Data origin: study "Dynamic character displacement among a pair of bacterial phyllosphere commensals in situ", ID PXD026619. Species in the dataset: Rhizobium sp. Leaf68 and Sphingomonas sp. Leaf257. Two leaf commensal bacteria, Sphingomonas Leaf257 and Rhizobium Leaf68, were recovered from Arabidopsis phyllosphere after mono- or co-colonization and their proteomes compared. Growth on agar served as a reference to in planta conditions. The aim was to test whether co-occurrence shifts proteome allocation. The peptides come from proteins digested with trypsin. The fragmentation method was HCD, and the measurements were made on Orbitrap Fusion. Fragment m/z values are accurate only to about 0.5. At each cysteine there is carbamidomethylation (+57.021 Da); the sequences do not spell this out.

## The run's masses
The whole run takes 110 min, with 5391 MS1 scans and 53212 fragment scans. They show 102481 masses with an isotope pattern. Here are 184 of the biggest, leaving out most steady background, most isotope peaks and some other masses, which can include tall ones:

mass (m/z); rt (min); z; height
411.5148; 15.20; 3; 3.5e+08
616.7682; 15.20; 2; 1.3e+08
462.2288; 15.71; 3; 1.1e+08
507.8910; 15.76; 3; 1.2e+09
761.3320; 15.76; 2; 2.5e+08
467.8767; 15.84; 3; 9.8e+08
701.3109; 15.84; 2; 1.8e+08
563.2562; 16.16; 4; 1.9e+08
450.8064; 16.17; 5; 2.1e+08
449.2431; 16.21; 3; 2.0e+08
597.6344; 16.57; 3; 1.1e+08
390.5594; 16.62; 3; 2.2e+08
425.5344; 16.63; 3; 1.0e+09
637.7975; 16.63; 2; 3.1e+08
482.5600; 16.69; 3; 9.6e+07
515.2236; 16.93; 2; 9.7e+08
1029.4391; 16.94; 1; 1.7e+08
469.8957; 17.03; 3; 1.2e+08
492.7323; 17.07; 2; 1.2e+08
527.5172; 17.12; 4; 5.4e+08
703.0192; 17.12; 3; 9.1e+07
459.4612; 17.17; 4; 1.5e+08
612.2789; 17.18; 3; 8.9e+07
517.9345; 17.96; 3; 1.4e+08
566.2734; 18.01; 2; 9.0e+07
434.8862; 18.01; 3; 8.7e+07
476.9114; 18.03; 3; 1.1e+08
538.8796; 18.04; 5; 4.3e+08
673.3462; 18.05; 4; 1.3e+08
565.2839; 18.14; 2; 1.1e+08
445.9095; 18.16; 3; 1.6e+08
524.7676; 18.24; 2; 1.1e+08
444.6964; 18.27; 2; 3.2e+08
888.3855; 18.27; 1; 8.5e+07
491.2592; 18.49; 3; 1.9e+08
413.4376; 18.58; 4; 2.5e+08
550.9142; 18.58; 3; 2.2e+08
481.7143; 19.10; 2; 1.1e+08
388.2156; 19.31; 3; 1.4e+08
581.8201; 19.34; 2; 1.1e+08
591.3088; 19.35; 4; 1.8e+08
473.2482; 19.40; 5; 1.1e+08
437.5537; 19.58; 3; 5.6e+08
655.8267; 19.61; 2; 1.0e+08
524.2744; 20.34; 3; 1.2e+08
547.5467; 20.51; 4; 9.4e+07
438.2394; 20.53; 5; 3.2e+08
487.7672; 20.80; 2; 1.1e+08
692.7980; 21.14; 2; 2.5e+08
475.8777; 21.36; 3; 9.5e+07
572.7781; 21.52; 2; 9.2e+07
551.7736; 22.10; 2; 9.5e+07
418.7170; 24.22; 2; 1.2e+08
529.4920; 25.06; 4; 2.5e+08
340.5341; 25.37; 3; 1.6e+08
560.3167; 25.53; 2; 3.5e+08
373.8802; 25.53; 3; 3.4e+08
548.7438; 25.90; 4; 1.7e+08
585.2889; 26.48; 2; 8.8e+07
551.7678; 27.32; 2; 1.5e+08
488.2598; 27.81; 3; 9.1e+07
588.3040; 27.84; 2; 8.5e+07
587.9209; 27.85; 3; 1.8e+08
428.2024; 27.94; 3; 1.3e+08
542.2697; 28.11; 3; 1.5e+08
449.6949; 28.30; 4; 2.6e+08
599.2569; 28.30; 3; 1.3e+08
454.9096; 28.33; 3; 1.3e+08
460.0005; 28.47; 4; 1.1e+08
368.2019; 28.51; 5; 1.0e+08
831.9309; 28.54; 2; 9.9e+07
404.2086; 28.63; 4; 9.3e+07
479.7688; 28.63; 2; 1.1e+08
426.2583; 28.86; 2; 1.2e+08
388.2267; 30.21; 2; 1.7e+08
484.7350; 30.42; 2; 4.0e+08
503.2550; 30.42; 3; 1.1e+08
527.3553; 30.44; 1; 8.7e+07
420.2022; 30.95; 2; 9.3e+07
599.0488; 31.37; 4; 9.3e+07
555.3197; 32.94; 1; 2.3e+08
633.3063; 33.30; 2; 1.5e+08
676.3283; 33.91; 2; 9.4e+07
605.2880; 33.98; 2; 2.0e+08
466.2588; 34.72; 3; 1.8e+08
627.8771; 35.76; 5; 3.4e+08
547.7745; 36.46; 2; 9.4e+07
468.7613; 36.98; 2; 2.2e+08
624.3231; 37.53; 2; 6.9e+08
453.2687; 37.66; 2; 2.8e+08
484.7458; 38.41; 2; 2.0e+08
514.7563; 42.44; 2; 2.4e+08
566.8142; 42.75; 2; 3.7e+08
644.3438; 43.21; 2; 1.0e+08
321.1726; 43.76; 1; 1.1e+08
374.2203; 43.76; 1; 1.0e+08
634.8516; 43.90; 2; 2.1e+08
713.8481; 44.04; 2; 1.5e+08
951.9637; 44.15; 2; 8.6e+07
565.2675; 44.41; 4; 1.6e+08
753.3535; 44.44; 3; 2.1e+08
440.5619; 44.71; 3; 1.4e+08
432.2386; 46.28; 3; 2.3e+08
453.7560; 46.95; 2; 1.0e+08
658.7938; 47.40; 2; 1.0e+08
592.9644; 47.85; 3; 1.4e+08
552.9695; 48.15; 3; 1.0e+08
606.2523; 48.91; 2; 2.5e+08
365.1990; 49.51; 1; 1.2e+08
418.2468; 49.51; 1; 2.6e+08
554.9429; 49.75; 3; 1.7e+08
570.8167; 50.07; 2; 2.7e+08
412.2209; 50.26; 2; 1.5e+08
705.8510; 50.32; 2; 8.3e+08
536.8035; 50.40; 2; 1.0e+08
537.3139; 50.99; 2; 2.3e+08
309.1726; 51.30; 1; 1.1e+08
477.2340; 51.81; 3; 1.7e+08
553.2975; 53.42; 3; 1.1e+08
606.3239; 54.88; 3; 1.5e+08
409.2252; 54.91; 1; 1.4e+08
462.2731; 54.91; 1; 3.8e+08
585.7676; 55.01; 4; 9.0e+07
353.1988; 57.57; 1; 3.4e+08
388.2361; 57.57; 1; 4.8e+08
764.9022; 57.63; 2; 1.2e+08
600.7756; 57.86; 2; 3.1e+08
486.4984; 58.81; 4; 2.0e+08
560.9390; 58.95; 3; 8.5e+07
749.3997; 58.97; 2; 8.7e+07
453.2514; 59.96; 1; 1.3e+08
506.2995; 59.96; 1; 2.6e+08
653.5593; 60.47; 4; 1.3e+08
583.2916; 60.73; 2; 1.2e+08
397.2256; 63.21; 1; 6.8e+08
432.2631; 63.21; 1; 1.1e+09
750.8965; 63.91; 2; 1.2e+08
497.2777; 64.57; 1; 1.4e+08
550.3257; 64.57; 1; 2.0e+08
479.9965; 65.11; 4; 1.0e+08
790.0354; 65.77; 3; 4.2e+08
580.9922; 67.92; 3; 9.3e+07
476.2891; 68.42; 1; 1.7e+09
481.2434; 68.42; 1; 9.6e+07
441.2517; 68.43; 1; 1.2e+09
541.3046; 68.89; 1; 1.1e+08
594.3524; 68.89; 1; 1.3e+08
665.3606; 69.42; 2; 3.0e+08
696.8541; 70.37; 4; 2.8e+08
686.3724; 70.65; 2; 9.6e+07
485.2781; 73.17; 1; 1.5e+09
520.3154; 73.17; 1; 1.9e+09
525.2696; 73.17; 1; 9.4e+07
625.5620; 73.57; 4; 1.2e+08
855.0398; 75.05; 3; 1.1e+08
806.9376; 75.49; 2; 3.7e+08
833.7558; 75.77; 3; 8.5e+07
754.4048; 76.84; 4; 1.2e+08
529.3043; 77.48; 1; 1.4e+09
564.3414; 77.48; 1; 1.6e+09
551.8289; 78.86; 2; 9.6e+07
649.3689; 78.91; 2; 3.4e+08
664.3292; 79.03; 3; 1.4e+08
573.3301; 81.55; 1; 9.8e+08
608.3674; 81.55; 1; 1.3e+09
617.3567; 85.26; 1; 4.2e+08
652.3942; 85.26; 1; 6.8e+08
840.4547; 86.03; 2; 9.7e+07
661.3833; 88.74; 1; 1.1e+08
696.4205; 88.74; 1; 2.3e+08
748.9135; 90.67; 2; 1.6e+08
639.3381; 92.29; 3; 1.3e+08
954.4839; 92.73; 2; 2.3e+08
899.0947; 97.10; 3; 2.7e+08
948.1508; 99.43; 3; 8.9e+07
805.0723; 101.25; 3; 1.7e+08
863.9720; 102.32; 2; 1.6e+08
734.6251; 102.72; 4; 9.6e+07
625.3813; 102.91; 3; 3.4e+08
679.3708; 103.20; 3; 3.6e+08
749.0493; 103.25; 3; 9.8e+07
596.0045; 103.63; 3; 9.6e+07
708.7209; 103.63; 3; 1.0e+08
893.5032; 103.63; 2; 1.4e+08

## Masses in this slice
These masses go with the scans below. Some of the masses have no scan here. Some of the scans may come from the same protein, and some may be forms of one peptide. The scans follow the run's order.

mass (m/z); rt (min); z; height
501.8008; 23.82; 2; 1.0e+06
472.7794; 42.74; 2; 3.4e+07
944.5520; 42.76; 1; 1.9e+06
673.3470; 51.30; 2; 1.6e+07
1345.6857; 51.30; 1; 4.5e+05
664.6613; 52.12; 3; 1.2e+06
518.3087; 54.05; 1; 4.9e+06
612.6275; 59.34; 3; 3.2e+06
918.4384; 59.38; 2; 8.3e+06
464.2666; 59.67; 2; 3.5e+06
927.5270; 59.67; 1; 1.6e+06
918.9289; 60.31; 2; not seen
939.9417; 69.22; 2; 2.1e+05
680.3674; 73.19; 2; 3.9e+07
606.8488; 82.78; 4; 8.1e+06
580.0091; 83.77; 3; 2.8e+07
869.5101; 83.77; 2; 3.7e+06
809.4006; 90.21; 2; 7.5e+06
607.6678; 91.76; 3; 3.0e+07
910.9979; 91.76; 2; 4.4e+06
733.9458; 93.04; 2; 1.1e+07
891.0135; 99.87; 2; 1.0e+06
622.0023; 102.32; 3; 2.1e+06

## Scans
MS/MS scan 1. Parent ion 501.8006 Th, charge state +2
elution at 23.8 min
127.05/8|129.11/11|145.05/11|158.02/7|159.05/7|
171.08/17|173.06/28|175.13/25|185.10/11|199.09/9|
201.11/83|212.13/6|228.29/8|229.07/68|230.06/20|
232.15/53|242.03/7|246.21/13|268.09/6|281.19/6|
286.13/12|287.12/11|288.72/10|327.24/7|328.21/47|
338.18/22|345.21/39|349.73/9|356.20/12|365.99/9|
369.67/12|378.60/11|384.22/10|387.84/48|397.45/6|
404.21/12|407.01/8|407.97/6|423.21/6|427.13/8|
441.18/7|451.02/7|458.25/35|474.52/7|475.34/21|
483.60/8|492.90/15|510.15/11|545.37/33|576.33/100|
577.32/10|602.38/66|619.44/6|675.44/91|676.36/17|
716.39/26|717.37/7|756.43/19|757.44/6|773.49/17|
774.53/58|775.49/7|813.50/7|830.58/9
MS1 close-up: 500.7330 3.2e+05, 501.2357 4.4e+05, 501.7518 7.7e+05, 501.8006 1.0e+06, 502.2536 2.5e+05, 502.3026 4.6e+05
Sequences that fit:
* DIVVTATKR (99%)
Source protein: TonB-dependent receptor (N4G62_03920, A0ABU5LMK3, Sphingomonas sanguinis)
Fragment ions: 175.13 -> y(1), 404.21 -> y(3), 475.34 -> y(4), 576.33 -> y(5), 288.72 -> y(5)++, 675.44 -> y(6), 338.18 -> y(6)++, 774.53 -> y(7), 387.84 -> y(7)++, 229.07 -> b(2), 328.21 -> b(3), 427.13 -> b(4), 158.02 -> y(1)-NH3, 212.13 -> b(2)-NH3, 201.11 -> a(2), 492.90 -> p-H2O++, 577.32 -> y(5) 13C, 676.36 -> y(6) 13C, 775.49 -> y(7) 13C

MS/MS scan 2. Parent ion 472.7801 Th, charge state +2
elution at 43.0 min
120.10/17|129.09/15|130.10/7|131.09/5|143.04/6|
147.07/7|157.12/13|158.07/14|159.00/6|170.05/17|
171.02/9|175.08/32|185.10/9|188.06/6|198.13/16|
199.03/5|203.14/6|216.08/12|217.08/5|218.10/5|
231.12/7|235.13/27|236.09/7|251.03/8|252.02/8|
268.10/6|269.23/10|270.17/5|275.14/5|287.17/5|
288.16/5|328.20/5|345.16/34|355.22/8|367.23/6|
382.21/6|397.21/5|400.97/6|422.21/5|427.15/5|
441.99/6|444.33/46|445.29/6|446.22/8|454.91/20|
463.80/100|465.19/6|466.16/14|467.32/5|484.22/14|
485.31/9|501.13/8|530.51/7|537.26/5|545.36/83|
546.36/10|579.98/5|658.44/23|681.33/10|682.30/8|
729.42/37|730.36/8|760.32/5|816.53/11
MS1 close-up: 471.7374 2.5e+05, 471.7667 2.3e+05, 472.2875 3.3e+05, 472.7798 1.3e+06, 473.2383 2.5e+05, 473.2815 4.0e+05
Sequences that fit:
* QSALTVGIR (99%)
Source protein: TonB-dependent receptor (N4G62_03920, A0ABU5LMK3, Sphingomonas sanguinis)
Fragment ions: 175.08 -> y(1), 288.16 -> y(2), 345.16 -> y(3), 444.33 -> y(4), 545.36 -> y(5), 658.44 -> y(6), 729.42 -> y(7), 816.53 -> y(8), 216.08 -> b(2), 287.17 -> b(3), 157.12 -> y(1)-H2O, 158.07 -> y(1)-NH3, 328.20 -> y(3)-NH3, 198.13 -> b(2)-H2O, 269.23 -> b(3)-H2O, 382.21 -> b(4)-H2O, 484.22 -> b(5)-NH3, 188.06 -> a(2), 463.80 -> p-H2O++, 445.29 -> y(4) 13C, 546.36 -> y(5) 13C, 730.36 -> y(7) 13C

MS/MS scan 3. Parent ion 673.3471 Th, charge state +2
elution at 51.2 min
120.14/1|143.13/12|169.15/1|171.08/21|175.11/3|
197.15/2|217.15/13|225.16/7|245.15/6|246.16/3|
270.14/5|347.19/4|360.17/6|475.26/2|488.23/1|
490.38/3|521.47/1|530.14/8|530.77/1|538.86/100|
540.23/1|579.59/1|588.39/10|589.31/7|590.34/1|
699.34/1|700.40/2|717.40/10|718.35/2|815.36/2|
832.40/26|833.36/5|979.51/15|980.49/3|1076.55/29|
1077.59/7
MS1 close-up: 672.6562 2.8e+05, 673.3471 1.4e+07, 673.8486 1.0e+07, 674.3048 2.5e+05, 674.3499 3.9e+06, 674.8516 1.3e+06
Sequences that fit:
* GIVPFDQNQTAR (99%)
Source protein: TonB-dependent receptor (N4G62_03920, A0ABU5LMK3, Sphingomonas sanguinis)
Fragment ions: 175.11 -> y(1), 246.16 -> y(2), 347.19 -> y(3), 475.26 -> y(4), 589.31 -> y(5), 717.40 -> y(6), 832.40 -> y(7), 979.51 -> y(8), 490.38 -> y(8)++, 1076.55 -> y(9), 538.86 -> y(9)++, 588.39 -> y(10)++, 171.08 -> b(2), 270.14 -> b(3), 699.34 -> y(6)-H2O, 700.40 -> y(6)-NH3, 143.13 -> a(2), 120.14 -> imm F, 590.34 -> y(5) 13C, 718.35 -> y(6) 13C, 833.36 -> y(7) 13C, 980.49 -> y(8) 13C, 1077.59 -> y(9) 13C

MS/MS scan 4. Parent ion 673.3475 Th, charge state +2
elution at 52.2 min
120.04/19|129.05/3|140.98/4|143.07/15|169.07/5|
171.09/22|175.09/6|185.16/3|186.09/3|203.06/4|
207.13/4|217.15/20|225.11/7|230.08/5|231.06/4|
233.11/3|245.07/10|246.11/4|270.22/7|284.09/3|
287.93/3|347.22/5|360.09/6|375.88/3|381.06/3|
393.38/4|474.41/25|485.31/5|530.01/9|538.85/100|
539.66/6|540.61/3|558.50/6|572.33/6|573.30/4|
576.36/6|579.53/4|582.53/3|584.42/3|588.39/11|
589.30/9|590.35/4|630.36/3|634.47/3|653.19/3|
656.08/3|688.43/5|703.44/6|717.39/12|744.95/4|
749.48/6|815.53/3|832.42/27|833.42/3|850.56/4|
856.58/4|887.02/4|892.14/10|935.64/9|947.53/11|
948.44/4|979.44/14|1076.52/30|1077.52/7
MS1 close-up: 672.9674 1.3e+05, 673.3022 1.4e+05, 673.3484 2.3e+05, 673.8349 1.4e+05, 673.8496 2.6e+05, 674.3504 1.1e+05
The same precursor as scan 3. Shared peaks include that scan's y(3), y(5), y(6), y(7), y(8), y(9), y(9)++ and y(10)++.
Sequences that fit:
* GIVPFDQNQTAR (99%)
Source protein: TonB-dependent receptor (N4G62_03920, A0ABU5LMK3, Sphingomonas sanguinis)
Fragment ions: 175.09 -> y(1), 246.11 -> y(2), 347.22 -> y(3), 589.30 -> y(5), 717.39 -> y(6), 832.42 -> y(7), 979.44 -> y(8), 1076.52 -> y(9), 538.85 -> y(9)++, 588.39 -> y(10)++, 171.09 -> b(2), 270.22 -> b(3), 572.33 -> y(5)-NH3, 530.01 -> y(9)-H2O++, 143.07 -> a(2), 120.04 -> imm F, 590.35 -> y(5) 13C, 833.42 -> y(7) 13C, 1077.52 -> y(9) 13C

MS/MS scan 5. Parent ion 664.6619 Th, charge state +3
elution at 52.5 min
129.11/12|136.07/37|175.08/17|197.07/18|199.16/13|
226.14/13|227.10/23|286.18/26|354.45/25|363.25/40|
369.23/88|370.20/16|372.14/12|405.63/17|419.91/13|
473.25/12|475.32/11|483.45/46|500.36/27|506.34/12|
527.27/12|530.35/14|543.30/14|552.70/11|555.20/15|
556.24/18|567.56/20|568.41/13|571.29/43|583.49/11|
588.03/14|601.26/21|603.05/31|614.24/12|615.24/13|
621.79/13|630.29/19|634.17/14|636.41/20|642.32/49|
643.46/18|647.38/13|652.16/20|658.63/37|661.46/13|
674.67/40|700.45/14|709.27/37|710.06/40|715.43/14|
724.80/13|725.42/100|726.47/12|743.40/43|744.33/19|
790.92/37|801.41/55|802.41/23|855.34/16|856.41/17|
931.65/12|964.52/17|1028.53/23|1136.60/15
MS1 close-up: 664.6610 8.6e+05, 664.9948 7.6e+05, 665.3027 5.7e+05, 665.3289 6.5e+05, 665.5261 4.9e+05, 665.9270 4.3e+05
Sequences that fit:
* RSAANAATLGDYGNFNPPR (99%)
Source protein: a variant or close relative of TonB-dependent receptor (N4G62_03920, A0ABU5LMK3, Sphingomonas sanguinis)
Fragment ions: 175.08 -> y(1), 369.23 -> y(3), 483.45 -> y(4), 630.29 -> y(5), 801.41 -> y(7), 964.52 -> y(8), 1136.60 -> y(10), 500.36 -> b(5), 571.29 -> b(6), 286.18 -> b(6)++, 642.32 -> b(7), 743.40 -> b(8), 856.41 -> b(9), 1028.53 -> b(11), 226.14 -> b(2)-H2O, 227.10 -> b(2)-NH3, 725.42 -> b(8)-H2O, 419.91 -> b(9)-H2O++, 129.11 -> a(1), 543.30 -> a(6), 715.43 -> a(8), 658.63 -> p-H2O+++, 136.07 -> imm Y, 370.20 -> y(3) 13C, 643.46 -> b(7) 13C, 726.47 -> b(8)-H2O 13C, 802.41 -> y(7) 13C

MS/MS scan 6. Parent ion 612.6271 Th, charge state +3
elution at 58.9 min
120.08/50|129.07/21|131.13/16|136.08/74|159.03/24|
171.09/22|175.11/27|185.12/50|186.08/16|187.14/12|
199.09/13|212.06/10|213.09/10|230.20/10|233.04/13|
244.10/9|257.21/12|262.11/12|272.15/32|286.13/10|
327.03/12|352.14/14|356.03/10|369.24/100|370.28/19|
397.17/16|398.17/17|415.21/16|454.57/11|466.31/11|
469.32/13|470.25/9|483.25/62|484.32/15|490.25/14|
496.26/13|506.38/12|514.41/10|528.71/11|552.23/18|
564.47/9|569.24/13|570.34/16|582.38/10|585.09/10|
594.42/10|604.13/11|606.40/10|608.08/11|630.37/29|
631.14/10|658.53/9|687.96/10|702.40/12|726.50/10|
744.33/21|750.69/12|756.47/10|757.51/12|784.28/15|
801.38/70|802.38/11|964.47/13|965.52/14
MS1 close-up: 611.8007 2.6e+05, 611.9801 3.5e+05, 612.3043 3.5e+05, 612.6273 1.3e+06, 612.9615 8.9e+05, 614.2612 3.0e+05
Against scan 5, this peptide measures about 156.10 Da lighter. Shared peaks include scan 5's y(1), y(3), y(4), y(5), y(7) and y(8). Shifted by that mass: that scan's b(6) to 415.21 (b(5) here).
Sequences that fit:
* SAANAATLGDYGNFNPPR (99%)
Source protein: a variant or close relative of TonB-dependent receptor (N4G62_03920, A0ABU5LMK3, Sphingomonas sanguinis)
Fragment ions: 175.11 -> y(1), 272.15 -> y(2), 369.24 -> y(3), 185.12 -> y(3)++, 483.25 -> y(4), 630.37 -> y(5), 744.33 -> y(6), 801.38 -> y(7), 964.47 -> y(8), 159.03 -> b(2), 230.20 -> b(3), 415.21 -> b(5), 352.14 -> y(3)-NH3, 212.06 -> b(3)-H2O, 397.17 -> b(5)-H2O, 398.17 -> b(5)-NH3, 131.13 -> a(2), 569.24 -> b(7)-H2O or y(10)++, 120.08 -> imm F, 136.08 -> imm Y, 370.28 -> y(3) 13C, 484.32 -> y(4) 13C, 802.38 -> y(7) 13C

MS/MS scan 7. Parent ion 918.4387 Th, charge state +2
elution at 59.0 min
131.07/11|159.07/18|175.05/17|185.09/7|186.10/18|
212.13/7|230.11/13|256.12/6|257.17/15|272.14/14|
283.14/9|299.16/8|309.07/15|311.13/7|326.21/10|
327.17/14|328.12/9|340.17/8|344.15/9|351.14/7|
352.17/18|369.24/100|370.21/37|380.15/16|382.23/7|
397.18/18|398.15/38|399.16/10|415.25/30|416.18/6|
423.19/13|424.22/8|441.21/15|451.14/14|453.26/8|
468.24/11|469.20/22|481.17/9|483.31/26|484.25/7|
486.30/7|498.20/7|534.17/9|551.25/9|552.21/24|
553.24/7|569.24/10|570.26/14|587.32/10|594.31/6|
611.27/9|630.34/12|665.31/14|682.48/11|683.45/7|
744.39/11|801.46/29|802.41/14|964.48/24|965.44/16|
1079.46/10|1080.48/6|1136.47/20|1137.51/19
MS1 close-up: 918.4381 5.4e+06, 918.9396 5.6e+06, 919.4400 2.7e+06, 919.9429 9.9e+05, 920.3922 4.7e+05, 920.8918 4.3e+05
The same neutral mass as scan 6, at another charge and at about the same time. The peaks in common include that scan's y(1), y(2), y(3), y(4), y(5), y(6), y(7) and y(8).
Sequences that fit:
* SAANAATLGDYGNFNPPR (99%)
Source protein: a variant or close relative of TonB-dependent receptor (N4G62_03920, A0ABU5LMK3, Sphingomonas sanguinis)
Fragment ions: 175.05 -> y(1), 272.14 -> y(2), 369.24 -> y(3), 483.31 -> y(4), 630.34 -> y(5), 744.39 -> y(6), 801.46 -> y(7), 964.48 -> y(8), 1079.46 -> y(9), 1136.47 -> y(10), 159.07 -> b(2), 230.11 -> b(3), 344.15 -> b(4), 415.25 -> b(5), 486.30 -> b(6), 587.32 -> b(7), 351.14 -> y(3)-H2O, 352.17 -> y(3)-NH3, 212.13 -> b(3)-H2O, 326.21 -> b(4)-H2O, 327.17 -> b(4)-NH3, 397.18 -> b(5)-H2O, 398.15 -> b(5)-NH3, 468.24 -> b(6)-H2O, 469.20 -> b(6)-NH3, 569.24 -> b(7)-H2O, 570.26 -> b(7)-NH3, 131.07 -> a(2), 399.16 -> b(5)-NH3 13C, 416.18 -> b(5) 13C, 484.25 -> y(4) 13C, 802.41 -> y(7) 13C, 965.44 -> y(8) 13C, 1080.48 -> y(9) 13C

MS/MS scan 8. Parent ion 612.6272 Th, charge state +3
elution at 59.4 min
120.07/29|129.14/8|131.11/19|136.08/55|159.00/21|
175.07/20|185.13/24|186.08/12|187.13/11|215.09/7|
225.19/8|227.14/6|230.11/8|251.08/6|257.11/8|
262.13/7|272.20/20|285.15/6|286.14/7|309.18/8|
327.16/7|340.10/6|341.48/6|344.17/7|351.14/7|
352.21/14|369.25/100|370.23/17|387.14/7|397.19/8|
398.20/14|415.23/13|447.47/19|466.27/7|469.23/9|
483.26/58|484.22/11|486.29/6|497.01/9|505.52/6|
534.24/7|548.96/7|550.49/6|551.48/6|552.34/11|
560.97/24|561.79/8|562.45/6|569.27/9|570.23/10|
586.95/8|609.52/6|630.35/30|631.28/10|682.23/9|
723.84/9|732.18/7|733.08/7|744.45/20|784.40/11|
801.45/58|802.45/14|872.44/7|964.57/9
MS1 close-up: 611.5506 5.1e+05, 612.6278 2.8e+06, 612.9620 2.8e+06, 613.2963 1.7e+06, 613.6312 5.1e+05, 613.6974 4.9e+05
Same precursor as scan 6. The peaks in common include that scan's y(2), y(3), y(3)++, y(4), y(5), y(6), y(7) and y(8).
Sequences that fit:
* SAANAATLGDYGNFNPPR (99%)
Source protein: a variant or close relative of TonB-dependent receptor (N4G62_03920, A0ABU5LMK3, Sphingomonas sanguinis)
Fragment ions: 175.07 -> y(1), 272.20 -> y(2), 369.25 -> y(3), 185.13 -> y(3)++, 483.26 -> y(4), 630.35 -> y(5), 744.45 -> y(6), 801.45 -> y(7), 964.57 -> y(8), 159.00 -> b(2), 230.11 -> b(3), 344.17 -> b(4), 415.23 -> b(5), 486.29 -> b(6), 872.44 -> b(10), 352.21 -> y(3)-NH3, 466.27 -> y(4)-NH3, 784.40 -> y(7)-NH3, 327.16 -> b(4)-NH3, 397.19 -> b(5)-H2O, 398.20 -> b(5)-NH3, 469.23 -> b(6)-NH3, 570.23 -> b(7)-NH3, 131.11 -> a(2), 120.07 -> imm F, 136.08 -> imm Y, 370.23 -> y(3) 13C, 484.22 -> y(4) 13C, 631.28 -> y(5) 13C, 802.45 -> y(7) 13C

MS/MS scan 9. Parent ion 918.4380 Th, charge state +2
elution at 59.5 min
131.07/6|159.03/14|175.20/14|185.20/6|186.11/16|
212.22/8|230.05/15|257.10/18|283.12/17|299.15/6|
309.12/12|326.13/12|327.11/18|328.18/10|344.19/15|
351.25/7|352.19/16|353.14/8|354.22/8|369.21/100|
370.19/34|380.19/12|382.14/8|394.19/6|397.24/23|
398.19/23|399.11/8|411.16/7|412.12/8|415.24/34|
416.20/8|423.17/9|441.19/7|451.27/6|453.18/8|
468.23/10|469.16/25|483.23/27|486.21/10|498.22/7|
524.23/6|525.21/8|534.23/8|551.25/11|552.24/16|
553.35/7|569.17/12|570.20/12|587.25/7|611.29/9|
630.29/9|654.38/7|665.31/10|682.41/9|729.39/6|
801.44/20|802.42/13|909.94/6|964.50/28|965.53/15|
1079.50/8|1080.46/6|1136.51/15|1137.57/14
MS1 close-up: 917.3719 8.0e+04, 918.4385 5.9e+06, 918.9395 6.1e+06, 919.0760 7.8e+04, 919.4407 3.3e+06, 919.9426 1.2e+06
Same precursor as scan 7 and at about the same time. Shared peaks include that scan's y(1), y(3), y(4), y(5), y(7), y(8), y(9) and y(10).
Sequences that fit:
* SAANAATLGDYGNFNPPR (99%)
Source protein: a variant or close relative of TonB-dependent receptor (N4G62_03920, A0ABU5LMK3, Sphingomonas sanguinis)
Fragment ions: 175.20 -> y(1), 369.21 -> y(3), 483.23 -> y(4), 630.29 -> y(5), 801.44 -> y(7), 964.50 -> y(8), 1079.50 -> y(9), 1136.51 -> y(10), 159.03 -> b(2), 230.05 -> b(3), 344.19 -> b(4), 415.24 -> b(5), 486.21 -> b(6), 587.25 -> b(7), 351.25 -> y(3)-H2O, 352.19 -> y(3)-NH3, 212.22 -> b(3)-H2O, 326.13 -> b(4)-H2O, 327.11 -> b(4)-NH3, 397.24 -> b(5)-H2O, 398.19 -> b(5)-NH3, 468.23 -> b(6)-H2O, 469.16 -> b(6)-NH3, 682.41 -> b(8)-H2O, 131.07 -> a(2), 729.39 -> a(9), 370.19 -> y(3) 13C, 399.11 -> b(5)-NH3 13C, 416.20 -> b(5) 13C, 802.42 -> y(7) 13C, 965.53 -> y(8) 13C, 1080.46 -> y(9) 13C

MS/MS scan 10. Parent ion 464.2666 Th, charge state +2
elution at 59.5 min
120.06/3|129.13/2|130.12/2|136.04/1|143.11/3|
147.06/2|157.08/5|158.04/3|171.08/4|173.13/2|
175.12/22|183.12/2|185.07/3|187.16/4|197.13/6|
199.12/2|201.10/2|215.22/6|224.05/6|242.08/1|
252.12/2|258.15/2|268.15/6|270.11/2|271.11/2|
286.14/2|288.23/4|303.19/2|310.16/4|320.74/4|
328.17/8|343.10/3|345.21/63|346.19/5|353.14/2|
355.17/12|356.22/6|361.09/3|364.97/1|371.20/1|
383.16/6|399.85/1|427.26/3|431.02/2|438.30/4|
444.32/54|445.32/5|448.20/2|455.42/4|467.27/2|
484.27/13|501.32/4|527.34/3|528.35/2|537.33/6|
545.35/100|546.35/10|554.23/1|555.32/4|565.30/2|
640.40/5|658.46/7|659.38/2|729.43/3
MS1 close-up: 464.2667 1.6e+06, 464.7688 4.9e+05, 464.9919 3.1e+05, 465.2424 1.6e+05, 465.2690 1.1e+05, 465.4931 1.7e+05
Relative to scan 2, the neutral mass is about 17.03 Da lighter. Shared peaks include that scan's y(1), y(2), y(3), y(4), y(5), y(6) and y(7).
Sequences that fit:
* [Gln->pyro-Glu]-QSALTVGIR (99%)
Source protein: TonB-dependent receptor (N4G62_03920, A0ABU5LMK3, Sphingomonas sanguinis)
Fragment ions: 175.12 -> y(1), 288.23 -> y(2), 345.21 -> y(3), 444.32 -> y(4), 545.35 -> y(5), 658.46 -> y(6), 729.43 -> y(7), 383.16 -> b(4), 484.27 -> b(5), 328.17 -> y(3)-NH3, 427.26 -> y(4)-NH3, 527.34 -> y(5)-H2O, 467.27 -> b(5)-NH3, 565.30 -> b(6)-H2O, 171.08 -> a(2), 355.17 -> a(4), 555.32 -> a(6), 445.32 -> y(4) 13C, 546.35 -> y(5) 13C, 659.38 -> y(6) 13C

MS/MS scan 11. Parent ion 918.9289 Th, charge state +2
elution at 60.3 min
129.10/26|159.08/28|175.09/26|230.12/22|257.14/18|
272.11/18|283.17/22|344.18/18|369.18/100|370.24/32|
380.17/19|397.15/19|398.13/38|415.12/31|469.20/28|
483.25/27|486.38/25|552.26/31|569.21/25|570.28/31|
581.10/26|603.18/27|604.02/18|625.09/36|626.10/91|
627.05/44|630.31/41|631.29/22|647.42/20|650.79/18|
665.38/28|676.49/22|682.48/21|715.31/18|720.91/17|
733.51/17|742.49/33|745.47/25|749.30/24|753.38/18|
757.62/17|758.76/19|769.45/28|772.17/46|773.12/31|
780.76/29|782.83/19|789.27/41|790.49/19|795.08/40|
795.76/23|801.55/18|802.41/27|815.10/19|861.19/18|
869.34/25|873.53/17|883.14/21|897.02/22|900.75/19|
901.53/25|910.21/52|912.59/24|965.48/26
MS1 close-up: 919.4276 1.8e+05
Against scan 7, this peptide measures about 0.98 Da heavier. Shared peaks include scan 7's b(3), b(4), b(5), y(1), y(2), y(3), y(4) and y(5).
Sequences that fit:
* SAANAATLGDYGN[Deamidated]FNPPR (90%)
* SAANAATLGDYGNFN[Deamidated]PPR (5%)
Source protein: a variant or close relative of TonB-dependent receptor (N4G62_03920, A0ABU5LMK3, Sphingomonas sanguinis)
Fragment ions for the first candidate: 175.09 -> y(1), 272.11 -> y(2), 369.18 -> y(3), 483.25 -> y(4), 630.31 -> y(5), 745.47 -> y(6), 802.41 -> y(7), 965.48 -> y(8), 626.10 -> y(11)++, 676.49 -> y(12)++, 159.08 -> b(2), 230.12 -> b(3), 344.18 -> b(4), 415.12 -> b(5), 397.15 -> b(5)-H2O, 398.13 -> b(5)-NH3, 469.20 -> b(6)-NH3, 569.21 -> b(7)-H2O, 570.28 -> b(7)-NH3, 910.21 -> p-H2O++, 370.24 -> y(3) 13C, 631.29 -> y(5) 13C

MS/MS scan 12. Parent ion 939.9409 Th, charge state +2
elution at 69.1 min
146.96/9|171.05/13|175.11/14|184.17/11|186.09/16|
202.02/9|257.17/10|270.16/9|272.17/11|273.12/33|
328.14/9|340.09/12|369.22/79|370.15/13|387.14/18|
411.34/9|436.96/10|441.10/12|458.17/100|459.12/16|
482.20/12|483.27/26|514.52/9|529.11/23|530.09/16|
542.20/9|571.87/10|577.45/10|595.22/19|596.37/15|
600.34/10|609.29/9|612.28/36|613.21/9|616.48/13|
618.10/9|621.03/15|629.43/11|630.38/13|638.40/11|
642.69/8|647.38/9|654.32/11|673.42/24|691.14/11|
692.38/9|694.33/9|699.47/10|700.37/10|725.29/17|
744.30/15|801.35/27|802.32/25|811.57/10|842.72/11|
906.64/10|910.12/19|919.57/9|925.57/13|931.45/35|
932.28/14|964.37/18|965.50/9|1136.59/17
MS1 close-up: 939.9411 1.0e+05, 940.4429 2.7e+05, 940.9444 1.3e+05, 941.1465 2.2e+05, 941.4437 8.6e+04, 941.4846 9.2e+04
Against scan 7, the neutral mass is about 43.00 Da heavier. Shared peaks include that scan's y(1), y(2), y(3), y(4), y(6), y(7), y(8) and y(10). Moved by the same mass: that scan's b(2) to 202.02, b(3) to 273.12, b(4) to 387.14, b(5) to 458.17, b(6) to 529.11.
Sequences that fit:
* [Carbamyl]-SAANAATLGDYGNFNPPR (90%)
Source protein: a variant or close relative of TonB-dependent receptor (N4G62_03920, A0ABU5LMK3, Sphingomonas sanguinis)
Fragment ions: 175.11 -> y(1), 272.17 -> y(2), 369.22 -> y(3), 483.27 -> y(4), 744.30 -> y(6), 801.35 -> y(7), 964.37 -> y(8), 1136.59 -> y(10), 202.02 -> b(2), 273.12 -> b(3), 387.14 -> b(4), 458.17 -> b(5), 529.11 -> b(6), 441.10 -> b(5)-NH3, 725.29 -> b(8)-H2O, 612.28 -> b(7)-H2O or y(5)-H2O, 630.38 -> y(5) or b(7), 459.12 -> b(5) 13C, 965.50 -> y(8) 13C

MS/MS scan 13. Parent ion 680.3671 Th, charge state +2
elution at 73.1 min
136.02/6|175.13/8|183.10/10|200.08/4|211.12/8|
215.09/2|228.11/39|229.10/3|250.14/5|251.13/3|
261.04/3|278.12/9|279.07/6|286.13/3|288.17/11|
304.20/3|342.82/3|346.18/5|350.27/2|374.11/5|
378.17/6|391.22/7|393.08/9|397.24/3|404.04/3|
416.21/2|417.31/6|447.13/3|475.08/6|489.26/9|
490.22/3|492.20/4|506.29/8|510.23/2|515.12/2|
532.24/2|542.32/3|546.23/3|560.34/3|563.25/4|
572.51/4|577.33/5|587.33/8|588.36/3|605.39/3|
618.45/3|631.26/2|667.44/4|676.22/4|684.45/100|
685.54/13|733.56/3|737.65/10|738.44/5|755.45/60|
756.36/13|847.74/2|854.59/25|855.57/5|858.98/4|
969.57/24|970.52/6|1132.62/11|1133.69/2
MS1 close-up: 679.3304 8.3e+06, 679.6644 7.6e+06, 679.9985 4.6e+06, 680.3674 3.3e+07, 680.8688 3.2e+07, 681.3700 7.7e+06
Sequences that fit:
* LNYDVAPGLELR (99%)
Source protein: a variant or close relative of TonB-dependent receptor (N4G62_03920, A0ABU5LMK3, Sphingomonas sanguinis)
Fragment ions: 175.13 -> y(1), 288.17 -> y(2), 417.31 -> y(3), 684.45 -> y(6), 342.82 -> y(6)++, 755.45 -> y(7), 854.59 -> y(8), 969.57 -> y(9), 1132.62 -> y(10), 228.11 -> b(2), 391.22 -> b(3), 506.29 -> b(4), 605.39 -> b(5), 676.22 -> b(6), 667.44 -> y(6)-NH3, 211.12 -> b(2)-NH3, 374.11 -> b(3)-NH3, 489.26 -> b(4)-NH3, 200.08 -> a(2), 577.33 -> a(5), 587.33 -> y(5) or b(5)-H2O, 136.02 -> imm Y, 490.22 -> b(4)-NH3 13C, 685.54 -> y(6) 13C, 855.57 -> y(8) 13C, 970.52 -> y(9) 13C, 1133.69 -> y(10) 13C

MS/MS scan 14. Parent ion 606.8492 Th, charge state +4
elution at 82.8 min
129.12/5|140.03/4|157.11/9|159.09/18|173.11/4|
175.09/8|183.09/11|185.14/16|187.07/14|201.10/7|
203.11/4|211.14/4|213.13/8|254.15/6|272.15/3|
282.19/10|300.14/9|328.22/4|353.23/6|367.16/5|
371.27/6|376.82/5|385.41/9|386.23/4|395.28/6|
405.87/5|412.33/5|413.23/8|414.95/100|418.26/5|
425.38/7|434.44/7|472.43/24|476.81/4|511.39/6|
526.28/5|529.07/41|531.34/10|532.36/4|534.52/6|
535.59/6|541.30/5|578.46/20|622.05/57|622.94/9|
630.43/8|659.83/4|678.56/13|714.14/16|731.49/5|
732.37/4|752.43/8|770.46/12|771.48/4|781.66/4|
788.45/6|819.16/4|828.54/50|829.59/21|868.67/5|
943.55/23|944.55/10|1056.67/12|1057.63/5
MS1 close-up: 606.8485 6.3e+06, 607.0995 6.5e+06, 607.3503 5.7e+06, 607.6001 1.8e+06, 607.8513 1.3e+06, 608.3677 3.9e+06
Sequences that fit:
* ETSLQKTPIAISVLDPTVLKDR (50%)
* ETSLQKTPIAISVIDPTVLKDR (50%)
Source protein: TonB-dependent receptor (N4G62_03920, A0ABU5LMK3, Sphingomonas sanguinis)
Fragment ions for the first candidate: 175.09 -> y(1), 418.26 -> y(3), 531.34 -> y(4), 630.43 -> y(5), 731.49 -> y(6), 828.54 -> y(7), 943.55 -> y(8), 472.43 -> y(8)++, 1056.67 -> y(9), 529.07 -> y(9)++, 578.46 -> y(10)++, 622.05 -> y(11)++, 678.56 -> y(12)++, 714.14 -> y(13)++, 819.16 -> y(15)++, 788.45 -> b(7), 157.11 -> y(1)-H2O, 272.15 -> y(2)-H2O, 213.13 -> b(2)-H2O, 300.14 -> b(3)-H2O, 413.23 -> b(4)-H2O, 541.30 -> b(5)-H2O, 203.11 -> a(2), 414.95 -> y(7)++ or y(11)+++, 770.46 -> y(14)++ or b(7)-H2O, 532.36 -> y(4) 13C, 829.59 -> y(7) 13C, 944.55 -> y(8) 13C, 1057.63 -> y(9) 13C

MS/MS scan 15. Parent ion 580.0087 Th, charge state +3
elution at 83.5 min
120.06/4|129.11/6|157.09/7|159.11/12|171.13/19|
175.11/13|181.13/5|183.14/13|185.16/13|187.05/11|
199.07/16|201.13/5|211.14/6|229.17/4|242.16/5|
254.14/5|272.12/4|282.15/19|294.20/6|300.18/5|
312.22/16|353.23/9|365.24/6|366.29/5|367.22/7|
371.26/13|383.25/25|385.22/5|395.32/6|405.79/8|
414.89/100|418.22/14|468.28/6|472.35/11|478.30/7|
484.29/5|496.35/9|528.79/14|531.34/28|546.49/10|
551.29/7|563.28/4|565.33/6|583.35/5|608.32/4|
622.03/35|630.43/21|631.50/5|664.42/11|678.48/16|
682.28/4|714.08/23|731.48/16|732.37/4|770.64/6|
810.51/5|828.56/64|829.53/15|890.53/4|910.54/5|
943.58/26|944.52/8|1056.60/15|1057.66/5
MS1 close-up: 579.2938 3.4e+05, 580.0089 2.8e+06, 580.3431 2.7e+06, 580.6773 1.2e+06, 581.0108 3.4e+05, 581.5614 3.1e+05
Sequences that fit:
* TPIAISVLDPTVLKDR (50%)
* TPIAISVIDPTVLKDR (50%)
Source protein: TonB-dependent receptor (N4G62_03920, A0ABU5LMK3, Sphingomonas sanguinis)
Fragment ions for the first candidate: 175.11 -> y(1), 418.22 -> y(3), 531.34 -> y(4), 630.43 -> y(5), 731.48 -> y(6), 828.56 -> y(7), 943.58 -> y(8), 472.35 -> y(8)++, 1056.60 -> y(9), 528.79 -> y(9)++, 353.23 -> y(9)+++, 622.03 -> y(11)++, 678.48 -> y(12)++, 714.08 -> y(13)++, 770.64 -> y(14)++, 199.07 -> b(2), 312.22 -> b(3), 383.25 -> b(4), 496.35 -> b(5), 583.35 -> b(6), 910.54 -> b(9), 157.09 -> y(1)-H2O, 272.12 -> y(2)-H2O, 181.13 -> b(2)-H2O, 294.20 -> b(3)-H2O, 365.24 -> b(4)-H2O, 478.30 -> b(5)-H2O, 565.33 -> b(6)-H2O, 664.42 -> b(7)-H2O, 171.13 -> a(2), 414.89 -> y(7)++ or y(11)+++, 631.50 -> y(5) 13C, 732.37 -> y(6) 13C, 829.53 -> y(7) 13C, 944.52 -> y(8) 13C, 1057.66 -> y(9) 13C

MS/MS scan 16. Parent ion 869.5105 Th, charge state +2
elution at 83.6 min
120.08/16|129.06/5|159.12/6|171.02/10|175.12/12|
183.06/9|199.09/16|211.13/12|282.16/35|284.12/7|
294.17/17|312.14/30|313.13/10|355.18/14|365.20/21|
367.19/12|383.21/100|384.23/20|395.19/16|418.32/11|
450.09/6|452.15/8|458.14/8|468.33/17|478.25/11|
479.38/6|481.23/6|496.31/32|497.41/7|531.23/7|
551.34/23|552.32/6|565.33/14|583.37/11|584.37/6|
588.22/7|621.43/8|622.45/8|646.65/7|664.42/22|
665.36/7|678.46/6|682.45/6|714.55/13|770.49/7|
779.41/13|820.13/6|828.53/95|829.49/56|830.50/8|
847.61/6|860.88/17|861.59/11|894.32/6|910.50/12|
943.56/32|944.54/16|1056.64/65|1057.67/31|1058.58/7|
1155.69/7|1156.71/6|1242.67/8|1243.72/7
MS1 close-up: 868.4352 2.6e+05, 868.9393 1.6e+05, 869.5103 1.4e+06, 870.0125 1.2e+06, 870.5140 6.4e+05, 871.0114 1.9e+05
Sequences that fit:
* TPIAISVLDPTVLKDR (50%)
* TPIAISVIDPTVLKDR (50%)
Source protein: TonB-dependent receptor (N4G62_03920, A0ABU5LMK3, Sphingomonas sanguinis)
Fragment ions for the first candidate: 175.12 -> y(1), 418.32 -> y(3), 531.23 -> y(4), 828.53 -> y(7), 943.56 -> y(8), 1056.64 -> y(9), 1155.69 -> y(10), 1242.67 -> y(11), 678.46 -> y(12)++, 770.49 -> y(14)++, 199.09 -> b(2), 312.14 -> b(3), 383.21 -> b(4), 496.31 -> b(5), 583.37 -> b(6), 682.45 -> b(7), 910.50 -> b(9), 294.17 -> b(3)-H2O, 365.20 -> b(4)-H2O, 478.25 -> b(5)-H2O, 565.33 -> b(6)-H2O, 664.42 -> b(7)-H2O, 171.02 -> a(2), 284.12 -> a(3), 355.18 -> a(4), 468.33 -> a(5), 384.23 -> b(4) 13C, 497.41 -> b(5) 13C, 584.37 -> b(6) 13C, 829.49 -> y(7) 13C, 944.54 -> y(8) 13C, 1057.67 -> y(9) 13C, 1156.71 -> y(10) 13C, 1243.72 -> y(11) 13C

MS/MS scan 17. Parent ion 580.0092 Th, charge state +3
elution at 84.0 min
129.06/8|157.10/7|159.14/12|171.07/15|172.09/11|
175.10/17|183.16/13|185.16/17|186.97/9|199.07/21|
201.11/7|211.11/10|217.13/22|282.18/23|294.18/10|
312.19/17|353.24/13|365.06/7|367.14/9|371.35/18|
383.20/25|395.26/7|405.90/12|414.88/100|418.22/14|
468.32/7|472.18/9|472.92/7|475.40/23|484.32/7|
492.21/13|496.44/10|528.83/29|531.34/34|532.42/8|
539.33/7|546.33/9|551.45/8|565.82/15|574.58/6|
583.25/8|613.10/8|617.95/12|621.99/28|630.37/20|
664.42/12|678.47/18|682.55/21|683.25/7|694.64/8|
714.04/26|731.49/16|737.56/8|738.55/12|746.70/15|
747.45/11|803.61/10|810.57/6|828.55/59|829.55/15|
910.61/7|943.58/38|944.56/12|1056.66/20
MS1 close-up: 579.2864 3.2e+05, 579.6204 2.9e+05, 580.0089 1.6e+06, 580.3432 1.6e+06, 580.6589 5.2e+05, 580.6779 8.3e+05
Sequences that fit:
* TPIAISVLDPTVLKDR (50%)
* TPIAISVIDPTVLKDR (50%)
Source protein: TonB-dependent receptor (N4G62_03920, A0ABU5LMK3, Sphingomonas sanguinis)
Fragment ions for the first candidate: 175.10 -> y(1), 418.22 -> y(3), 531.34 -> y(4), 630.37 -> y(5), 731.49 -> y(6), 828.55 -> y(7), 943.58 -> y(8), 472.18 -> y(8)++, 1056.66 -> y(9), 528.83 -> y(9)++, 353.24 -> y(9)+++, 621.99 -> y(11)++, 678.47 -> y(12)++, 714.04 -> y(13)++, 199.07 -> b(2), 312.19 -> b(3), 383.20 -> b(4), 496.44 -> b(5), 583.25 -> b(6), 682.55 -> b(7), 910.61 -> b(9), 157.10 -> y(1)-H2O, 613.10 -> y(11)-H2O++, 294.18 -> b(3)-H2O, 664.42 -> b(7)-H2O, 171.07 -> a(2), 468.32 -> a(5), 414.88 -> y(7)++ or y(11)+++, 532.42 -> y(4) 13C, 829.55 -> y(7) 13C, 944.56 -> y(8) 13C

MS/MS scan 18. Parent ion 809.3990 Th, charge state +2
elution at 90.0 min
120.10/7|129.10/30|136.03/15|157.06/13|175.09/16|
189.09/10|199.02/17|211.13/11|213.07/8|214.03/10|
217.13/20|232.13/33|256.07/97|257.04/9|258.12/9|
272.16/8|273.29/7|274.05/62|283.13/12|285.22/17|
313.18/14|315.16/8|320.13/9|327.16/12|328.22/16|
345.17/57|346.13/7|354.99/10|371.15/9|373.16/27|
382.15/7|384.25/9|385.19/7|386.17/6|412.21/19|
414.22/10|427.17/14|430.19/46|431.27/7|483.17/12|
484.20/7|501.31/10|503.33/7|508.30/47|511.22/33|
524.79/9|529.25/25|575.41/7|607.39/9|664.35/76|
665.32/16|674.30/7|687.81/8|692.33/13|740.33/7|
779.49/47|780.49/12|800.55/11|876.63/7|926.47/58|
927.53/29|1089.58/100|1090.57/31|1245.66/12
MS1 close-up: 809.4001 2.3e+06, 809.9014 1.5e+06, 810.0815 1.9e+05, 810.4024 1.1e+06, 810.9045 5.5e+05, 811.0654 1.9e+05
Sequences that fit:
* DTGVGVYFDGVYLGR (99%)
Source protein: TonB-dependent receptor (N4G62_03920, A0ABU5LMK3, Sphingomonas sanguinis)
Fragment ions: 175.09 -> y(1), 232.13 -> y(2), 345.17 -> y(3), 508.30 -> y(4), 607.39 -> y(5), 664.35 -> y(6), 779.49 -> y(7), 926.47 -> y(8), 1089.58 -> y(9), 1245.66 -> y(11), 217.13 -> b(2), 274.05 -> b(3), 373.16 -> b(4), 430.19 -> b(5), 529.25 -> b(6), 692.33 -> b(7), 157.06 -> y(1)-H2O, 214.03 -> y(2)-H2O, 327.16 -> y(3)-H2O, 328.22 -> y(3)-NH3, 199.02 -> b(2)-H2O, 256.07 -> b(3)-H2O, 412.21 -> b(5)-H2O, 511.22 -> b(6)-H2O, 674.30 -> b(7)-H2O, 189.09 -> a(2), 501.31 -> a(6), 800.55 -> p-H2O++, 120.10 -> imm F, 136.03 -> imm Y, 431.27 -> b(5) 13C, 665.32 -> y(6) 13C, 780.49 -> y(7) 13C, 927.53 -> y(8) 13C, 1090.57 -> y(9) 13C

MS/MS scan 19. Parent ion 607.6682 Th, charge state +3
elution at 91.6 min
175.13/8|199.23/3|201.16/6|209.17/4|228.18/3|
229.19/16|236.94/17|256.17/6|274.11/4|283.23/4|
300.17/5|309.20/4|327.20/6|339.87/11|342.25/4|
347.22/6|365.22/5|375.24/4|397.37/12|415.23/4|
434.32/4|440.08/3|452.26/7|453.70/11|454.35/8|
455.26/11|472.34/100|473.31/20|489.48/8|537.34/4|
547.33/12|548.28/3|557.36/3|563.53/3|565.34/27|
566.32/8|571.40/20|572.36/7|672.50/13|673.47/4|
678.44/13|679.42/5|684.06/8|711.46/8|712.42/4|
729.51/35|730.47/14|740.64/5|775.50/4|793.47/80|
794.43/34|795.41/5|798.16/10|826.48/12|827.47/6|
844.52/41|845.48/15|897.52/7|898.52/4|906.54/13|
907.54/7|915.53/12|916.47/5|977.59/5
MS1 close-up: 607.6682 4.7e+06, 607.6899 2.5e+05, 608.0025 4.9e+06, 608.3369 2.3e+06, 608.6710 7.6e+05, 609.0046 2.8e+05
Sequences that fit:
* HVQSLLDLADGTVPSLR (99%)
Source protein: TonB-dependent receptor (N4G62_03920, A0ABU5LMK3, Sphingomonas sanguinis)
Fragment ions: 175.13 -> y(1), 375.24 -> y(3), 472.34 -> y(4), 236.94 -> y(4)++, 571.40 -> y(5), 672.50 -> y(6), 729.51 -> y(7), 844.52 -> y(8), 915.53 -> y(9), 365.22 -> b(3), 452.26 -> b(4), 565.34 -> b(5), 283.23 -> b(5)++, 678.44 -> b(6), 339.87 -> b(6)++, 793.47 -> b(7), 397.37 -> b(7)++, 906.54 -> b(8), 453.70 -> b(8)++, 977.59 -> b(9), 489.48 -> b(9)++, 455.26 -> y(4)-NH3, 711.46 -> y(7)-H2O, 826.48 -> y(8)-H2O, 897.52 -> y(9)-H2O, 347.22 -> b(3)-H2O, 434.32 -> b(4)-H2O, 775.50 -> b(7)-H2O, 209.17 -> a(2), 473.31 -> y(4) 13C, 566.32 -> b(5) 13C, 673.47 -> y(6) 13C, 679.42 -> b(6) 13C, 730.47 -> y(7) 13C, 794.43 -> b(7) 13C, 845.48 -> y(8) 13C, 907.54 -> b(8) 13C, 916.47 -> y(9) 13C

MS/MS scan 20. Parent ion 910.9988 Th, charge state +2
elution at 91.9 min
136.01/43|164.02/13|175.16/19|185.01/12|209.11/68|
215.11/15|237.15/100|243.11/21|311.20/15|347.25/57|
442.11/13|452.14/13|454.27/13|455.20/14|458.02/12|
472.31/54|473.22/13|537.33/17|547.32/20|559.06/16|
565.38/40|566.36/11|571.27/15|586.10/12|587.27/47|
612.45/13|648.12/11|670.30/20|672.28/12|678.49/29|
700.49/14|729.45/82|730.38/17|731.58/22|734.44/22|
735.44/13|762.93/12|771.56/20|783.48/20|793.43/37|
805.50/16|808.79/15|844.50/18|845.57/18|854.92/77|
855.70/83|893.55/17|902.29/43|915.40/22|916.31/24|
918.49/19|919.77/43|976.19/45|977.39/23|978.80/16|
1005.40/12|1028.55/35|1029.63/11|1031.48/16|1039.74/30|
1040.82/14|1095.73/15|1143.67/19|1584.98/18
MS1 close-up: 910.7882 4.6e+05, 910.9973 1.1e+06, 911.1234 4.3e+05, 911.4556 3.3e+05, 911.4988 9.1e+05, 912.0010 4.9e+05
Same neutral mass as scan 19, in a different charge state and at about the same time. The peaks in common include scan 19's b(7), y(1), y(4), y(5), y(6), y(7), y(8) and y(9).
Sequences that fit:
* HVQSLLDLADGTVPSLR (99%)
Source protein: TonB-dependent receptor (N4G62_03920, A0ABU5LMK3, Sphingomonas sanguinis)
Fragment ions: 175.16 -> y(1), 472.31 -> y(4), 571.27 -> y(5), 672.28 -> y(6), 729.45 -> y(7), 844.50 -> y(8), 915.40 -> y(9), 1028.55 -> y(10), 1143.67 -> y(11), 1584.98 -> y(15), 237.15 -> b(2), 452.14 -> b(4), 565.38 -> b(5), 678.49 -> b(6), 793.43 -> b(7), 454.27 -> y(4)-H2O, 455.20 -> y(4)-NH3, 347.25 -> b(3)-H2O, 547.32 -> b(5)-H2O, 209.11 -> a(2), 537.33 -> a(5), 902.29 -> p-H2O++, 473.22 -> y(4) 13C, 566.36 -> b(5) 13C, 730.38 -> y(7) 13C, 1029.63 -> y(10) 13C

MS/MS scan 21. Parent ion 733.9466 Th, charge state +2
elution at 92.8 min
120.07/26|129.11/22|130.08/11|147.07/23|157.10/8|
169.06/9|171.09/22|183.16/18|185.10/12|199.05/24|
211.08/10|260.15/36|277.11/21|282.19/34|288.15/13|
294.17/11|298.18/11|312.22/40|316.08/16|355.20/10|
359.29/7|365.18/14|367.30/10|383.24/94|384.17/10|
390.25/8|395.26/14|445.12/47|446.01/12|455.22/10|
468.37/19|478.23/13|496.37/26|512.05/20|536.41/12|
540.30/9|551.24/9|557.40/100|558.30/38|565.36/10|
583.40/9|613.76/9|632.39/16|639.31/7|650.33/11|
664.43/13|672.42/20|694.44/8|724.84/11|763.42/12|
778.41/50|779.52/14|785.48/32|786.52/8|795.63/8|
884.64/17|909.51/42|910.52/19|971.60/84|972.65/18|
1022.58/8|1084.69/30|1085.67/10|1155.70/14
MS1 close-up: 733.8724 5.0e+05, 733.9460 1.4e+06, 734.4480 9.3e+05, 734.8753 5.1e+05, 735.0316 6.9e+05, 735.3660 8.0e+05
Sequences that fit:
* TPIAISVLDPTVLK (50%)
* TPIAISVIDPTVLK (50%)
Source protein: TonB-dependent receptor (N4G62_03920, A0ABU5LMK3, Sphingomonas sanguinis)
Fragment ions for the first candidate: 147.07 -> y(1), 260.15 -> y(2), 359.29 -> y(3), 557.40 -> y(5), 672.42 -> y(6), 785.48 -> y(7), 884.64 -> y(8), 971.60 -> y(9), 1084.69 -> y(10), 1155.70 -> y(11), 199.05 -> b(2), 312.22 -> b(3), 383.24 -> b(4), 496.37 -> b(5), 583.40 -> b(6), 795.63 -> b(8), 129.11 -> y(1)-H2O, 294.17 -> b(3)-H2O, 365.18 -> b(4)-H2O, 478.23 -> b(5)-H2O, 565.36 -> b(6)-H2O, 664.43 -> b(7)-H2O, 171.09 -> a(2), 355.20 -> a(4), 468.37 -> a(5), 724.84 -> p-H2O++, 384.17 -> b(4) 13C, 558.30 -> y(5) 13C, 786.52 -> y(7) 13C, 972.65 -> y(9) 13C, 1085.67 -> y(10) 13C

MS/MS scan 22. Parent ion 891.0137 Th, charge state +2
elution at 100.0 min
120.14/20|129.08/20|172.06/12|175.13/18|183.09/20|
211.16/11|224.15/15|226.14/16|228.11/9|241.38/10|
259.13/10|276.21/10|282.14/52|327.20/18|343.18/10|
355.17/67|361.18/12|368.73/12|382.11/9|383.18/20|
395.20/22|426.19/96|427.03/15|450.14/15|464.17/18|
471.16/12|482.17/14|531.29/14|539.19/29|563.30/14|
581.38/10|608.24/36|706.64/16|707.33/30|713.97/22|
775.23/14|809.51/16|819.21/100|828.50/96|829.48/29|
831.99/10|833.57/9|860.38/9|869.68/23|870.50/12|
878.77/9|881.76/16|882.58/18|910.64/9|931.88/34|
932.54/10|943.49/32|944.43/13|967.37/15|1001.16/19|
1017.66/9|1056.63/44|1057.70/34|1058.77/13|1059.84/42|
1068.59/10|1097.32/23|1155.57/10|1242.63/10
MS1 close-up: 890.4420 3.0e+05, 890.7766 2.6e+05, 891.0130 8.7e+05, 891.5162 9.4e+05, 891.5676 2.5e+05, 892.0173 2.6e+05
Sequences that fit:
* [Carbamyl]-TPIAISVLDPTVLKDR (45%)
* [Carbamyl]-TPIAISVIDPTVLKDR (45%)
Source protein: TonB-dependent receptor (N4G62_03920, A0ABU5LMK3, Sphingomonas sanguinis)
Fragment ions for the first candidate: 175.13 -> y(1), 531.29 -> y(4), 828.50 -> y(7), 943.49 -> y(8), 1056.63 -> y(9), 1155.57 -> y(10), 1242.63 -> y(11), 713.97 -> y(13)++, 819.21 -> y(15)++, 355.17 -> b(3), 426.19 -> b(4), 539.19 -> b(5), 224.15 -> b(2)-H2O, 608.24 -> b(6)-H2O, 707.33 -> b(7)-H2O, 327.20 -> a(3), 427.03 -> b(4) 13C, 829.48 -> y(7) 13C, 944.43 -> y(8) 13C, 1057.70 -> y(9) 13C

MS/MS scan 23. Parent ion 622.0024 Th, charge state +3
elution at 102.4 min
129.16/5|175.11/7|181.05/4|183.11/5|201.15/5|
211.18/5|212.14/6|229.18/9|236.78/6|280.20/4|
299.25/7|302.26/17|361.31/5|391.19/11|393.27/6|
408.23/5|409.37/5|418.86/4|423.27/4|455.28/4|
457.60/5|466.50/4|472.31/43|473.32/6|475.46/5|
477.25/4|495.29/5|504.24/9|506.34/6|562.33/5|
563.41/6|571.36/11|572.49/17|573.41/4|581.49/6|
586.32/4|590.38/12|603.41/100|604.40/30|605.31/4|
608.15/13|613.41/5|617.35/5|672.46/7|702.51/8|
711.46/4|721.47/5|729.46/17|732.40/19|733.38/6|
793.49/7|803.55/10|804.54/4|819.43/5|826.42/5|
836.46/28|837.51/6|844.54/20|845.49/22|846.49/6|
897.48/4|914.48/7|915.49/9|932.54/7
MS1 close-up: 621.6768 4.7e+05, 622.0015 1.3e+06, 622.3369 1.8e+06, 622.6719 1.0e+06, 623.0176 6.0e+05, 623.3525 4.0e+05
Relative to scan 20, this peptide measures about 43.00 Da heavier. Shared peaks include scan 20's y(1), y(4), y(5), y(6), y(7), y(8) and y(9). Shifted by that mass: that scan's b(2) to 280.20, b(4) to 495.29, b(6) to 721.47, b(7) to 836.46.
Sequences that fit:
* [Carbamyl]-HVQSLLDLADGTVPSLR (85%)
Source protein: TonB-dependent receptor (N4G62_03920, A0ABU5LMK3, Sphingomonas sanguinis)
Fragment ions: 175.11 -> y(1), 472.31 -> y(4), 571.36 -> y(5), 672.46 -> y(6), 729.46 -> y(7), 844.54 -> y(8), 915.49 -> y(9), 572.49 -> y(11)++, 181.05 -> b(1), 280.20 -> b(2), 408.23 -> b(3), 495.29 -> b(4), 721.47 -> b(6), 836.46 -> b(7), 475.46 -> b(8)++, 845.49 -> b(16)++, 455.28 -> y(4)-NH3, 711.46 -> y(7)-H2O, 826.42 -> y(8)-H2O, 897.48 -> y(9)-H2O, 391.19 -> b(3)-NH3, 477.25 -> b(4)-H2O, 590.38 -> b(5)-H2O, 819.43 -> b(7)-NH3, 932.54 -> b(8)-NH3, 473.32 -> y(4) 13C, 837.51 -> b(7) 13C

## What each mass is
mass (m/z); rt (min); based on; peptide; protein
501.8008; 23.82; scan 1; DIVVTATKR; TonB-dependent receptor (A0ABU5LMK3)
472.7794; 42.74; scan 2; QSALTVGIR; TonB-dependent receptor (A0ABU5LMK3)
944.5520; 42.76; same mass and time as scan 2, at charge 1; QSALTVGIR; TonB-dependent receptor (A0ABU5LMK3)
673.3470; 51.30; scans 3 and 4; GIVPFDQNQTAR; TonB-dependent receptor (A0ABU5LMK3)
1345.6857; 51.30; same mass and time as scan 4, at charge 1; GIVPFDQNQTAR; TonB-dependent receptor (A0ABU5LMK3)
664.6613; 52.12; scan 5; RSAANAATLGDYGNFNPPR; a variant or close relative of TonB-dependent receptor (A0ABU5LMK3)
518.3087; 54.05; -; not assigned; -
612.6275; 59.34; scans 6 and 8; SAANAATLGDYGNFNPPR; a variant or close relative of TonB-dependent receptor (A0ABU5LMK3)
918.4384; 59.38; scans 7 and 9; SAANAATLGDYGNFNPPR; a variant or close relative of TonB-dependent receptor (A0ABU5LMK3)
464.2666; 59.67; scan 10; [Gln->pyro-Glu]-QSALTVGIR; TonB-dependent receptor (A0ABU5LMK3)
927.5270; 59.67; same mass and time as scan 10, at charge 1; [Gln->pyro-Glu]-QSALTVGIR; TonB-dependent receptor (A0ABU5LMK3)
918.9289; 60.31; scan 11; SAANAATLGDYGN[Deamidated]FNPPR (site uncertain); a variant or close relative of TonB-dependent receptor (A0ABU5LMK3)
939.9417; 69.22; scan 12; [Carbamyl]-SAANAATLGDYGNFNPPR; a variant or close relative of TonB-dependent receptor (A0ABU5LMK3)
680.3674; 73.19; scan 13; LNYDVAPGLELR; a variant or close relative of TonB-dependent receptor (A0ABU5LMK3)
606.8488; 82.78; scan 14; ETSLQKTPIAISVLDPTVLKDR (I or L uncertain); TonB-dependent receptor (A0ABU5LMK3)
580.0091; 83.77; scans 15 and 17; TPIAISVLDPTVLKDR (I or L uncertain); TonB-dependent receptor (A0ABU5LMK3)
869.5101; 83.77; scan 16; TPIAISVLDPTVLKDR (I or L uncertain); TonB-dependent receptor (A0ABU5LMK3)
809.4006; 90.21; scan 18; DTGVGVYFDGVYLGR; TonB-dependent receptor (A0ABU5LMK3)
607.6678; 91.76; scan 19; HVQSLLDLADGTVPSLR; TonB-dependent receptor (A0ABU5LMK3)
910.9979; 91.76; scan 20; HVQSLLDLADGTVPSLR; TonB-dependent receptor (A0ABU5LMK3)
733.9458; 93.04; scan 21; TPIAISVLDPTVLK (I or L uncertain); TonB-dependent receptor (A0ABU5LMK3)
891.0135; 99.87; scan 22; [Carbamyl]-TPIAISVLDPTVLKDR (I or L uncertain); TonB-dependent receptor (A0ABU5LMK3)
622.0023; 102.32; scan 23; [Carbamyl]-HVQSLLDLADGTVPSLR; TonB-dependent receptor (A0ABU5LMK3)

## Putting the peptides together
- Scans 1, 2, 3, 4, 5, 6, 7, 8, 9, 10, 11, 12, 13, 14, 15, 16, 17, 18, 19, 20, 21, 22 and 23: 11 peptides of TonB-dependent receptor (N4G62_03920, A0ABU5LMK3, Sphingomonas sanguinis) or of its close relatives.